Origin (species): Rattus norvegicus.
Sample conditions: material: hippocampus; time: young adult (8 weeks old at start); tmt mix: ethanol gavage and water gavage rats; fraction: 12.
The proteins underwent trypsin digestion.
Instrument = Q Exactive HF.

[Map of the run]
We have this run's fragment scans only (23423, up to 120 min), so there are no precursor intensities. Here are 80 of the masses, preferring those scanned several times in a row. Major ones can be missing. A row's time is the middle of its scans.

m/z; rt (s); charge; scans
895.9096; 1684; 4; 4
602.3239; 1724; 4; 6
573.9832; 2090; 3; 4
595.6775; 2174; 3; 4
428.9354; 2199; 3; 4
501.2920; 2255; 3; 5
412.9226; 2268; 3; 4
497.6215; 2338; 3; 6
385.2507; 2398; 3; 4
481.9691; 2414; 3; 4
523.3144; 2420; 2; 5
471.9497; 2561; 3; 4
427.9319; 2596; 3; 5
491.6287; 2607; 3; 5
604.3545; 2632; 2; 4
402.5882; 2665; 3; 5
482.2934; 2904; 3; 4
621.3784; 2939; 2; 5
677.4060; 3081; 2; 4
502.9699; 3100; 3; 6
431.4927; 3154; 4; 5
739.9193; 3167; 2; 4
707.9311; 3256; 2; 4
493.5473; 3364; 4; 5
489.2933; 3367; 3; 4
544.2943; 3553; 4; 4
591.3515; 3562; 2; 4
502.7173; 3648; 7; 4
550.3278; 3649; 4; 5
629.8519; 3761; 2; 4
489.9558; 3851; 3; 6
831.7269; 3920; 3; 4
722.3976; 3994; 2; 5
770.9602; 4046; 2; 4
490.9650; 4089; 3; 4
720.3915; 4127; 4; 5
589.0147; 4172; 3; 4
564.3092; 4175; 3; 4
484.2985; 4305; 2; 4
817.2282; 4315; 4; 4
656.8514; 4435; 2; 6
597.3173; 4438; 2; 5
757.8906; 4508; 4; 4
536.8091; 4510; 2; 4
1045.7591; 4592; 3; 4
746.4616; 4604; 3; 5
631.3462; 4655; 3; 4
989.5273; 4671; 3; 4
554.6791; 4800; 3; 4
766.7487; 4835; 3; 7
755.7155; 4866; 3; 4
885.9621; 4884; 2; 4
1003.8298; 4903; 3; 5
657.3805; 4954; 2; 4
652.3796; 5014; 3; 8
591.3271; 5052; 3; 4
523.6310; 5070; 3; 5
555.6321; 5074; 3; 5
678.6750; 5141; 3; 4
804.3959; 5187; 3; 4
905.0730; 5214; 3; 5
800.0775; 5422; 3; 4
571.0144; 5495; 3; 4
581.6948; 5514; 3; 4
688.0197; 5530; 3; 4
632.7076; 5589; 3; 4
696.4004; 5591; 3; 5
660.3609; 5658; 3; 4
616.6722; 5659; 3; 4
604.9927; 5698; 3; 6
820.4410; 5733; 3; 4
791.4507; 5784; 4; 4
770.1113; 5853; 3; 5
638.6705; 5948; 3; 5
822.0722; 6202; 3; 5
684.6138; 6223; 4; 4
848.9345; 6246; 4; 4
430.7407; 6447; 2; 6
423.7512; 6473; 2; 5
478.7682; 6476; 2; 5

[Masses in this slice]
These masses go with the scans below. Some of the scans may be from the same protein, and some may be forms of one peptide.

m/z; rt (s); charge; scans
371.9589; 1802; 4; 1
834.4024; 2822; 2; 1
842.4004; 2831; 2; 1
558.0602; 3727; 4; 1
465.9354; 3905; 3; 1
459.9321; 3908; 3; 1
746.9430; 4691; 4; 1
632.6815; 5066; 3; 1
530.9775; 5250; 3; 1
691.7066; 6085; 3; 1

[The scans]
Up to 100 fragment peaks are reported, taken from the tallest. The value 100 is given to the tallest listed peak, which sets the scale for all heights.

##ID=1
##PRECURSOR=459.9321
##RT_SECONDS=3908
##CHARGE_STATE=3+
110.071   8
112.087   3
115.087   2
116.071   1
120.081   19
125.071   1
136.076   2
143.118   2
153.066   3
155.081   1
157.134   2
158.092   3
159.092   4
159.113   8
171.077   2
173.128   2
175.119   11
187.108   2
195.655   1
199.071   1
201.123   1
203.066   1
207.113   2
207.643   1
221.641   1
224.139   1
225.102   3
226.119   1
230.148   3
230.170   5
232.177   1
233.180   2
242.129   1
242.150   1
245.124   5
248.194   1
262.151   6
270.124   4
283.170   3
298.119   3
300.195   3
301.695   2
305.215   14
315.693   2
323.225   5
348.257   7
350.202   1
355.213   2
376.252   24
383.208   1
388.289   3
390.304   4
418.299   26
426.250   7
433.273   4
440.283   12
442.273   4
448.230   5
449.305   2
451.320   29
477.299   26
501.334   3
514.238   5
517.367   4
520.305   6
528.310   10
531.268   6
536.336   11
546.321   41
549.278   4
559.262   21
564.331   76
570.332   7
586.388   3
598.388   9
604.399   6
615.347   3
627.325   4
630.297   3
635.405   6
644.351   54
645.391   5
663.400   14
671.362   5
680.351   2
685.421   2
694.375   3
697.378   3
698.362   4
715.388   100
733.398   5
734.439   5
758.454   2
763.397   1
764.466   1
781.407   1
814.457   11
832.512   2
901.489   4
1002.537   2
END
First choice: [TMTpro]-ATSVALT[Dehydrated]WSR - 90%
Source protein: Contactin-1 (Cntn1, Q63198)
Matched peaks:
175.119 → y1
262.151 → y2
448.230 → y3
531.268 → y4
644.351 → y5
715.388 → y6
814.457 → y7
901.489 → y8
1002.537 → y9
376.252 → b1
477.299 → b2
564.331 → b3
663.400 → b4
734.439 → b5
158.092 → y1-NH3
245.124 → y2-NH3
514.238 → y4-NH3
627.325 → y5-NH3
697.378 → y6-H2O
698.362 → y6-NH3
546.321 → b3-H2O
645.391 → b4-H2O
348.257 → a1
449.305 → a2
536.336 → a3
635.405 → a4
159.113 → int SV-CO
187.108 → int SV
242.129 → int T[Dehydrated]W-CO
270.124 → int T[Dehydrated]W
383.208 → int LT[Dehydrated]W
112.087 → imm. R-NH3
159.092 → imm. W
305.215 → cleaved tag

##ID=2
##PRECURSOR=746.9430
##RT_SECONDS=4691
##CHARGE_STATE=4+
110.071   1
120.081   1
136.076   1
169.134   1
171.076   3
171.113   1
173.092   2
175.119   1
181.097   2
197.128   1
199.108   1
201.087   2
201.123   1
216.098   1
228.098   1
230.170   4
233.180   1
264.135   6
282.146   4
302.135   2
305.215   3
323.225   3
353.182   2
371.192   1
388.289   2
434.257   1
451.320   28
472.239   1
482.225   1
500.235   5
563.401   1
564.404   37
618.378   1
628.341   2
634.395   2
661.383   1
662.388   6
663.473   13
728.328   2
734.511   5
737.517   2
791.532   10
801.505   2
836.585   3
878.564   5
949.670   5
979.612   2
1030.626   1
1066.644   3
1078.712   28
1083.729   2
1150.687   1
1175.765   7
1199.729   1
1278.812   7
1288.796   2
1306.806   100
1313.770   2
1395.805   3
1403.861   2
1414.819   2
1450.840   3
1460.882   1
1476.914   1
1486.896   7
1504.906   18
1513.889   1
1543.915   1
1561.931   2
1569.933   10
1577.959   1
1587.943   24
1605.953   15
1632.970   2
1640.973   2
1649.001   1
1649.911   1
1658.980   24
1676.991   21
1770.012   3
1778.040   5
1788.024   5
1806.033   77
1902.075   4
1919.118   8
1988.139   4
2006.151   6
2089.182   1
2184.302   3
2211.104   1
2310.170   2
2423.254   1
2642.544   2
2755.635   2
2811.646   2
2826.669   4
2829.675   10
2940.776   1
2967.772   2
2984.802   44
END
First choice: [TMTpro]-K[TMTpro]VLEPMPTTAEISTSGAVLK[TMTpro] - 99%
Source protein: Contactin-1 (Cntn1, Q63198)
Matched peaks:
451.320 → y1
564.404 → y2
663.473 → y3
734.511 → y4
791.532 → y5
878.564 → y6
979.612 → y7
1066.644 → y8
737.517 → b1
836.585 → b2
949.670 → b3
1078.712 → b4
1175.765 → b5
1306.806 → b6
1403.861 → b7
1504.906 → b8
1605.953 → b9
1676.991 → b10
1806.033 → b11
1919.118 → b12
2006.151 → b13
1288.796 → b6-H2O
1486.896 → b8-H2O
1587.943 → b9-H2O
1658.980 → b10-H2O
1788.024 → b11-H2O
1902.075 → b12-NH3
1988.139 → b13-H2O
2089.182 → b14-H2O
1278.812 → a6
1476.914 → a8
1577.959 → a9
1649.001 → a10
1778.040 → a11
171.113 → int AV
173.092 → int TA
181.097 → int PT-H2O
199.108 → int PT
201.087 → int AE
201.123 → int IS
216.098 → int SGA
302.135 → int TAE
371.192 → int PTTA
500.235 → int PTTAE
305.215 → cleaved tag

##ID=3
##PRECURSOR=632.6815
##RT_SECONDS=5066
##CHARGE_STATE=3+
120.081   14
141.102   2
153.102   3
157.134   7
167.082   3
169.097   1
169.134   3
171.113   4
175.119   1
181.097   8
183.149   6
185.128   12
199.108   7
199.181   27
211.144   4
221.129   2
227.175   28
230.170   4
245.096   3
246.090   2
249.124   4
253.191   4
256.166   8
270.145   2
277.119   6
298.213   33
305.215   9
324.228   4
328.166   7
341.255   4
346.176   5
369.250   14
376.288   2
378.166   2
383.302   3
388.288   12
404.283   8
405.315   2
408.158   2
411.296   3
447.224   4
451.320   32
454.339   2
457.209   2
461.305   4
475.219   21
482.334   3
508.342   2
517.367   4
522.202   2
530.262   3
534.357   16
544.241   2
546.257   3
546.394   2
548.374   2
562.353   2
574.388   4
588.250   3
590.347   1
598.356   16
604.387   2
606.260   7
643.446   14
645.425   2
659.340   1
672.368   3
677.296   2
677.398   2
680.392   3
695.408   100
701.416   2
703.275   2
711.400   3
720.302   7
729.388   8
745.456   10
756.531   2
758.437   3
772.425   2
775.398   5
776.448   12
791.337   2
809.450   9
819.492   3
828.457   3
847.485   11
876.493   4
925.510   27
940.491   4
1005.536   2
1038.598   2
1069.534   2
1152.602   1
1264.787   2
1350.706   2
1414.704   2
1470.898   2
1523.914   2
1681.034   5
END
First choice: ILALAPTFEMNPM[Oxidation]K[TMTpro] - 99%
Source protein: Contactin-1 (Cntn1, Q63198)
Matched peaks:
451.320 → y1
598.356 → y2
695.408 → y3
809.450 → y4
940.491 → y5
1069.534 → y6
1414.704 → y9
227.175 → b2
298.213 → b3
411.296 → b4
482.334 → b5
534.357 → y2-CH4SO
677.398 → y3-H2O
745.456 → y4-CH4SO
876.493 → y5-CH4SO
1005.536 → y6-CH4SO
1152.602 → y7-CH4SO
1350.706 → y9-CH4SO
199.181 → a2
383.302 → a4
454.339 → a5
141.102 → int AP-CO
157.134 → int LA-CO
169.097 → int AP
171.113 → int PT-CO
181.097 → int PT-H2O
185.128 → int LA
199.108 → int PT
221.129 → int TF-CO
245.096 → int PM[Oxidation]
246.090 → int MN
249.124 → int TF
256.166 → int ALA
270.145 → int APT
277.119 → int FE
328.166 → int PTF-H2O
346.176 → int PTF
369.250 → int LALA
378.166 → int TFE
408.158 → int FEM
475.219 → int PTFE
522.202 → int FEMN
606.260 → int PTFEM
720.302 → int PTFEMN
120.081 → imm. F
305.215 → cleaved tag

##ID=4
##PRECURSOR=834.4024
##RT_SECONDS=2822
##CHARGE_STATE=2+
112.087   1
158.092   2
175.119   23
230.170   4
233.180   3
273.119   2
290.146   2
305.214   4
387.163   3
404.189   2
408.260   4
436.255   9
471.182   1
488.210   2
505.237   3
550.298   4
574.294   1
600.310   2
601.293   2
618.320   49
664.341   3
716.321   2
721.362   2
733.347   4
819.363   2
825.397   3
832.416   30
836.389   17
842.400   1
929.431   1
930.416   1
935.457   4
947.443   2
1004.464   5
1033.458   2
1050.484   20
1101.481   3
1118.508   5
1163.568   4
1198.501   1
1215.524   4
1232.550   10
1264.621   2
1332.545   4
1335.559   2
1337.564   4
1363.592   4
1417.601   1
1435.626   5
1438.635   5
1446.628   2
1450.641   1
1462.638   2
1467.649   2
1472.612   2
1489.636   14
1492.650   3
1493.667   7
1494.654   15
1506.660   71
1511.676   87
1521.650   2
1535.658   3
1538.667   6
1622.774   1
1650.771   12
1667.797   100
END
First choice: [TMTpro]-MNNGDVDLTNDR - 99%
Source protein: Contactin-1 (Cntn1, Q63198)
Matched peaks:
175.119 → y1
290.146 → y2
404.189 → y3
505.237 → y4
618.320 → y5
733.347 → y6
832.416 → y7
947.443 → y8
1004.464 → y9
1118.508 → y10
1232.550 → y11
436.255 → b1
550.298 → b2
664.341 → b3
721.362 → b4
836.389 → b5
935.457 → b6
1050.484 → b7
1163.568 → b8
1264.621 → b9
158.092 → y1-NH3
273.119 → y2-NH3
387.163 → y3-NH3
488.210 → y4-NH3
600.310 → y5-H2O
601.293 → y5-NH3
716.321 → y6-NH3
929.431 → y8-H2O
930.416 → y8-NH3
1101.481 → y10-NH3
1215.524 → y11-NH3
819.363 → b5-NH3
1033.458 → b7-NH3
408.260 → a1
825.397 → prec-H2O++
1667.797 → prec
112.087 → imm. R-NH3
305.214 → cleaved tag

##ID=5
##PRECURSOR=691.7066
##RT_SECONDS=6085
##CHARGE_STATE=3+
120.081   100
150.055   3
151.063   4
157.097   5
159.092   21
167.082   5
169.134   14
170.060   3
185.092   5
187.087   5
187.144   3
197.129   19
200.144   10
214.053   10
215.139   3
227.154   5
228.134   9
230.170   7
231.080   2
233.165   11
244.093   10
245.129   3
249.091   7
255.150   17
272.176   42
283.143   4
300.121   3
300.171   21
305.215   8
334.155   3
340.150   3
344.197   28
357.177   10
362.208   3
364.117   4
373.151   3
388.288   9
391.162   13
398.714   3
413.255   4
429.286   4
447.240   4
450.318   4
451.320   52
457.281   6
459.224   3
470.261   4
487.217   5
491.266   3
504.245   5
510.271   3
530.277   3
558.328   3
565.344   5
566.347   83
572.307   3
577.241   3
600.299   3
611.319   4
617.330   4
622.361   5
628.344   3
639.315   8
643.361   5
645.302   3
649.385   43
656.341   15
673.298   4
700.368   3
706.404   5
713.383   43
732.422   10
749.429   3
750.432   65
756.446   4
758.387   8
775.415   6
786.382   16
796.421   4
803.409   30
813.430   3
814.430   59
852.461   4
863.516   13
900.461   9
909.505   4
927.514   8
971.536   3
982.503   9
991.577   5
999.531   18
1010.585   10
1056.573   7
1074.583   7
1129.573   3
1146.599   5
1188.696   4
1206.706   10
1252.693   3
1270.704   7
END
First choice: WLLNEFPVFITM[Oxidation]DK[TMTpro] - 99%
Source protein: Contactin-1 (Cntn1, Q63198)
Matched peaks:
451.320 → y1
566.347 → y2
713.383 → y3
814.430 → y4
927.514 → y5
1074.583 → y6
1270.704 → y8
300.171 → b2
413.255 → b3
656.341 → b5
803.409 → b6
900.461 → b7
999.531 → b8
1146.599 → b9
649.385 → y3-CH4SO
750.432 → y4-CH4SO
796.421 → y4-H2O
398.714 → y4-H2O++
863.516 → y5-CH4SO
909.505 → y5-H2O
1010.585 → y6-CH4SO
1056.573 → y6-H2O
1206.706 → y8-CH4SO
1252.693 → y8-H2O
510.271 → b4-NH3
639.315 → b5-NH3
786.382 → b6-NH3
982.503 → b8-NH3
1129.573 → b9-NH3
272.176 → a2
628.344 → a5
775.415 → a6
971.536 → a8
169.134 → int PV-CO
187.144 → int IT-CO
197.129 → int PV
215.139 → int IT
228.134 → int LN
231.080 → int TM[Oxidation]-H2O
244.093 → int NE
245.129 → int FP
249.091 → int TM[Oxidation]
344.197 → int FPV
357.177 → int LNE
362.208 → int FIT
364.117 → int TM[Oxidation]D
373.151 → int NEF-H2O
391.162 → int NEF
457.281 → int PVFI
470.261 → int LLNE
491.266 → int FPVF
504.245 → int LNEF
558.328 → int PVFIT
120.081 → imm. F
159.092 → imm. W
305.215 → cleaved tag

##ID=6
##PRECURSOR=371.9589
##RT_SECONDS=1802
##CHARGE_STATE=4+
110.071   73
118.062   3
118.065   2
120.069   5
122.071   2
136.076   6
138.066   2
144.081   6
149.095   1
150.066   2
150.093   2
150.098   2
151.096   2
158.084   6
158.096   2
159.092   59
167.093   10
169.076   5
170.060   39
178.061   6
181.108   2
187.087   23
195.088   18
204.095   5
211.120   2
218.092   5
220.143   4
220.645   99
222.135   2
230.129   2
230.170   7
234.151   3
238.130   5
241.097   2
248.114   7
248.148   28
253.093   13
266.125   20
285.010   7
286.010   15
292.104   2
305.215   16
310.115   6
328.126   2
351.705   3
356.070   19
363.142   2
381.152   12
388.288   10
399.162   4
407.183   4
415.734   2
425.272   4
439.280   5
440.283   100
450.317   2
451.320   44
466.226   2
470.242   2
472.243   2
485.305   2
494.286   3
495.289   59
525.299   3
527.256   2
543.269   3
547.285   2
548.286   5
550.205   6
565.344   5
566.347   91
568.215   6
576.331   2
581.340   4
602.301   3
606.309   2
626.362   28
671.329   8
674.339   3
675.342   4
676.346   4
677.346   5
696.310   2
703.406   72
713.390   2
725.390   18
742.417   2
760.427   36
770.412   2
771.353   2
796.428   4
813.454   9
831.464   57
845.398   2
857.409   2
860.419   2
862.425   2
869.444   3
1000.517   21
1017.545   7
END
First choice: [TMTpro]-YWAGHDK[TMTpro] - 99%
Source protein: Contactin-1 (Cntn1, Q63198)
Matched peaks:
451.320 → y1
566.347 → y2
703.406 → y3
760.427 → y4
831.464 → y5
1017.545 → y6
725.390 → b3
742.417 → y4-H2O
813.454 → y5-H2O
1000.517 → y6-NH3
440.283 → a1
626.362 → a2
167.093 → int GH-CO
195.088 → int GH
253.093 → int HD
266.125 → int AGH
310.115 → int GHD
381.152 → int AGHD
110.071 → imm. H
136.076 → imm. Y
159.092 → imm. W
305.215 → cleaved tag

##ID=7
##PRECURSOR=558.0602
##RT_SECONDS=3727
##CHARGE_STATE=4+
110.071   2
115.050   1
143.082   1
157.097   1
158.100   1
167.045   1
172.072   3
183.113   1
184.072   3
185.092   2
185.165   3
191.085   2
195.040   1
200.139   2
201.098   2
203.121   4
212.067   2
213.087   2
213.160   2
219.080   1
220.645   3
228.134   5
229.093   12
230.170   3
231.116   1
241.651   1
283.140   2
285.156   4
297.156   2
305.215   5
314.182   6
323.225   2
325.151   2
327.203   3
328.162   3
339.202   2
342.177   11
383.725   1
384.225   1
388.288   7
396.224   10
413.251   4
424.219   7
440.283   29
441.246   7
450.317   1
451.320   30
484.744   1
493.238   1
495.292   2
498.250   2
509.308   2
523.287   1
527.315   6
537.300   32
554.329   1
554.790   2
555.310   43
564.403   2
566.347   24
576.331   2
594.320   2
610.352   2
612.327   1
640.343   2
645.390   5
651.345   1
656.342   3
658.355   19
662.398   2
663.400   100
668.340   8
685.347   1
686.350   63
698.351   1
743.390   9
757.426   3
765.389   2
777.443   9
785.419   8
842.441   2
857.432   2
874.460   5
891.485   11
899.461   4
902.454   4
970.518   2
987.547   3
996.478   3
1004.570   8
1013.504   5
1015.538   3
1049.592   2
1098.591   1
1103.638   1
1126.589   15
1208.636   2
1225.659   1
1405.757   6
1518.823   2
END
First choice: [TMTpro]-YSMVGGNLVINNPDK[TMTpro] - 99%
Source protein: Contactin-1 (Cntn1, Q63198)
Matched peaks:
451.320 → y1
566.347 → y2
663.400 → y3
777.443 → y4
891.485 → y5
1004.570 → y6
1103.638 → y7
441.246 → y14++++
555.310 → b2
686.350 → b3
785.419 → b4
842.441 → b5
899.461 → b6
1013.504 → b7
1126.589 → b8
1225.659 → b9
645.390 → y3-H2O
874.460 → y5-NH3
987.547 → y6-NH3
537.300 → b2-H2O
668.340 → b3-H2O
996.478 → b7-NH3
1208.636 → b9-NH3
440.283 → a1
527.315 → a2
658.355 → a3
757.426 → a4
1098.591 → a8
115.050 → int GG
157.097 → int VG
172.072 → int GN
185.092 → int PD-CO
185.165 → int LV-CO
191.085 → int SM-CO
200.139 → int NL-CO
201.098 → int NN-CO
203.121 → int MV-CO
213.087 → int PD
213.160 → int LV
219.080 → int SM
228.134 → int NL
229.093 → int NN
231.116 → int MV
285.156 → int GNL
327.203 → int NLV
328.162 → int VGGN
342.177 → int INN
384.225 → int GNLV
305.215 → cleaved tag

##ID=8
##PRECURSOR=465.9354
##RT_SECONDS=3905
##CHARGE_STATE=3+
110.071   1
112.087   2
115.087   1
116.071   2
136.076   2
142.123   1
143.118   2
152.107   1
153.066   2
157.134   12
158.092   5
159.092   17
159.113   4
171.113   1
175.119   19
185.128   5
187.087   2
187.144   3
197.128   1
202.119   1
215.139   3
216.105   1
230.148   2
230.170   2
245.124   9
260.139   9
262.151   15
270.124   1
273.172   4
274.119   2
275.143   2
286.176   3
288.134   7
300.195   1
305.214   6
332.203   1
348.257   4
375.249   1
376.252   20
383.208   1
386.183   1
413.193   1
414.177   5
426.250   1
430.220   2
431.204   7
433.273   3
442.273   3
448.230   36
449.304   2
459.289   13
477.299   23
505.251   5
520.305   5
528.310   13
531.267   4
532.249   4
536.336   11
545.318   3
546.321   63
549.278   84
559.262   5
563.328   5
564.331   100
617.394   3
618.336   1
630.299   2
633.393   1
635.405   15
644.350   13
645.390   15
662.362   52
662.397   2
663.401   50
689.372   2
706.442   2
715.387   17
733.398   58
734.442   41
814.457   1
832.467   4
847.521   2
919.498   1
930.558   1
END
Compared with scan 1, the neutral mass is about 18.01 Da heavier. The peaks in common include scan 1's b1, b2, b3, b4, b5, y1, y2 and y3. Moved by the same mass: scan 1's y4 to 549.278, y5 to 662.362, y6 to 733.398, y7 to 832.467, y8 to 919.498.
First choice: [TMTpro]-ATSVALTWSR - 99%
Source protein: Contactin-1 (Cntn1, Q63198)
Matched peaks:
175.119 → y1
262.151 → y2
448.230 → y3
549.278 → y4
275.143 → y4++
662.362 → y5
733.398 → y6
832.467 → y7
919.498 → y8
376.252 → b1
477.299 → b2
564.331 → b3
663.401 → b4
734.442 → b5
847.521 → b6
158.092 → y1-NH3
245.124 → y2-NH3
430.220 → y3-H2O
431.204 → y3-NH3
216.105 → y3-NH3++
531.267 → y4-H2O
532.249 → y4-NH3
644.350 → y5-H2O
715.387 → y6-H2O
814.457 → y7-H2O
459.289 → b2-H2O
546.321 → b3-H2O
645.390 → b4-H2O
930.558 → b7-H2O
348.257 → a1
449.304 → a2
536.336 → a3
635.405 → a4
706.442 → a5
143.118 → int VA-CO
157.134 → int AL-CO
171.113 → int VA
185.128 → int AL
187.144 → int LT-CO
197.128 → int LT-H2O
215.139 → int LT
260.139 → int TW-CO
270.124 → int TW-H2O
274.119 → int WS
286.176 → int ALT
288.134 → int TW
112.087 → imm. R-NH3
159.092 → imm. W
305.214 → cleaved tag

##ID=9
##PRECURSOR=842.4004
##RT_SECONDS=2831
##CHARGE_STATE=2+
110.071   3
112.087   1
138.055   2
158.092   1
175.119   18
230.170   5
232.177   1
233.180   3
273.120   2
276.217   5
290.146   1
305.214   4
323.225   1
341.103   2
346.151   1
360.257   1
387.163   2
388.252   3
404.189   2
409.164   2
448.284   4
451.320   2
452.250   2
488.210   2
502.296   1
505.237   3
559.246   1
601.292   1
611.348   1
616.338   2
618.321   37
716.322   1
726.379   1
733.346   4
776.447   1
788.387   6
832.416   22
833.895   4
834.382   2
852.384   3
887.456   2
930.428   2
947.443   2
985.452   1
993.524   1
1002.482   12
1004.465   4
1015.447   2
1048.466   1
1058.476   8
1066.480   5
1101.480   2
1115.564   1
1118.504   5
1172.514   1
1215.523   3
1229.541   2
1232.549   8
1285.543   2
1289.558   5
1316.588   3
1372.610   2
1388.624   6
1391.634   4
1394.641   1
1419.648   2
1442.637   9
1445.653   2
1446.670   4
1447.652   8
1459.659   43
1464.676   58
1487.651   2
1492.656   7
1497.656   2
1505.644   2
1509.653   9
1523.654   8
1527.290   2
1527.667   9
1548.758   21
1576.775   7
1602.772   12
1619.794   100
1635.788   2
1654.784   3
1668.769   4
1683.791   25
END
Against scan 4, this peptide measures about 16.00 Da heavier. Recurring here: scan 4's y4, y5, y6, y7, y8, y9, y10 and y11. Moved by the same mass: that scan's b1 to 452.250, b5 to 852.384, b7 to 1066.480.
First choice: [TMTpro]-M[Oxidation]NNGDVDLTNDR - 99%
Source protein: Contactin-1 (Cntn1, Q63198)
Matched peaks:
175.119 → y1
290.146 → y2
404.189 → y3
505.237 → y4
618.321 → y5
733.346 → y6
832.416 → y7
947.443 → y8
1004.465 → y9
1118.504 → y10
1232.549 → y11
452.250 → b1
852.384 → b5
1066.480 → b7
158.092 → y1-NH3
273.120 → y2-NH3
387.163 → y3-NH3
488.210 → y4-NH3
601.292 → y5-NH3
716.322 → y6-NH3
1101.480 → y10-NH3
1215.523 → y11-NH3
502.296 → b2-CH4SO
616.338 → b3-CH4SO
788.387 → b5-CH4SO
887.456 → b6-CH4SO
1002.482 → b7-CH4SO
1048.466 → b7-H2O
1115.564 → b8-CH4SO
1492.656 → b11-NH3
1683.791 → prec
112.087 → imm. R-NH3
305.214 → cleaved tag

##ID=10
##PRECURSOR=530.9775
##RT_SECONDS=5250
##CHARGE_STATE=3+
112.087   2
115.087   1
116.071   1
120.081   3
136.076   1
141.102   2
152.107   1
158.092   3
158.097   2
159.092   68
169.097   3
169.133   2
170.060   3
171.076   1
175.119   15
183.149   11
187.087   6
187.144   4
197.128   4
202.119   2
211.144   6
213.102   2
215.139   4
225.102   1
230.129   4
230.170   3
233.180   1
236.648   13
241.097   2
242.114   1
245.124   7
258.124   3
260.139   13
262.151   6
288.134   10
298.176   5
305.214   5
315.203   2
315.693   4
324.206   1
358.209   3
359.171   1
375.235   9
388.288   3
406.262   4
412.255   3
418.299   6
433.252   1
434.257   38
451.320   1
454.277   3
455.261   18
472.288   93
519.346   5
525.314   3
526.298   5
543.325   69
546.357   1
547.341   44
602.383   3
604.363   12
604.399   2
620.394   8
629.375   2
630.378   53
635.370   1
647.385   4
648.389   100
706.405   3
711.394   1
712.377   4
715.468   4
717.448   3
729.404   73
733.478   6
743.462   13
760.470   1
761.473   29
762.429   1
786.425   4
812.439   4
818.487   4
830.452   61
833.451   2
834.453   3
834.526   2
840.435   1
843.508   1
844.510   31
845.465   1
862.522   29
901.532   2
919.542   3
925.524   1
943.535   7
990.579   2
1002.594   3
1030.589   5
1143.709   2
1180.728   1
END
First choice: [TMTpro]-ELTITWAPLSR - 99%
Source protein: Contactin-1 (Cntn1, Q63198)
Matched peaks:
175.119 → y1
262.151 → y2
375.235 → y3
472.288 → y4
236.648 → y4++
543.325 → y5
729.404 → y6
830.452 → y7
943.535 → y8
434.257 → b1
547.341 → b2
648.389 → b3
761.473 → b4
862.522 → b5
158.092 → y1-NH3
245.124 → y2-NH3
358.209 → y3-NH3
454.277 → y4-H2O
455.261 → y4-NH3
525.314 → y5-H2O
526.298 → y5-NH3
711.394 → y6-H2O
712.377 → y6-NH3
812.439 → y7-H2O
925.524 → y8-H2O
630.378 → b3-H2O
743.462 → b4-H2O
844.510 → b5-H2O
1030.589 → b6-H2O
406.262 → a1
519.346 → a2
620.394 → a3
733.478 → a4
834.526 → a5
141.102 → int AP-CO
169.097 → int AP
183.149 → int PL-CO
187.144 → int LT-CO
197.128 → int LT-H2O
211.144 → int PL
215.139 → int LT
230.129 → int WA-CO
258.124 → int WA
260.139 → int TW-CO
288.134 → int TW
298.176 → int PLS
359.171 → int TWA
112.087 → imm. R-NH3
159.092 → imm. W
305.214 → cleaved tag

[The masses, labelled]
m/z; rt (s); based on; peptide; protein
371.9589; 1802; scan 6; [TMTpro]-YWAGHDK[TMTpro]; Cntn1
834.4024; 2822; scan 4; [TMTpro]-MNNGDVDLTNDR; Cntn1
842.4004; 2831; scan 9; [TMTpro]-M[Oxidation]NNGDVDLTNDR; Cntn1
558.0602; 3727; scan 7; [TMTpro]-YSMVGGNLVINNPDK[TMTpro]; Cntn1
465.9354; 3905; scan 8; [TMTpro]-ATSVALTWSR; Cntn1
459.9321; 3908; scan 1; [TMTpro]-ATSVALT[Dehydrated]WSR; Cntn1
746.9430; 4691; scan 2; [TMTpro]-K[TMTpro]VLEPMPTTAEISTSGAVLK[TMTpro]; Cntn1
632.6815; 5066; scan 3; ILALAPTFEMNPM[Oxidation]K[TMTpro]; Cntn1
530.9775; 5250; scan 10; [TMTpro]-ELTITWAPLSR; Cntn1
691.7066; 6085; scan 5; WLLNEFPVFITM[Oxidation]DK[TMTpro]; Cntn1

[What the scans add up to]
- Scans 1, 2, 3, 4, 5, 6, 7, 8, 9 and 10: 8 peptides of Contactin-1 (Cntn1, Q63198). These scans cover residues 79-105, 172-185, 277-296, 408-421, 619-628, 724-734 and 846-852 of its 1021 residues.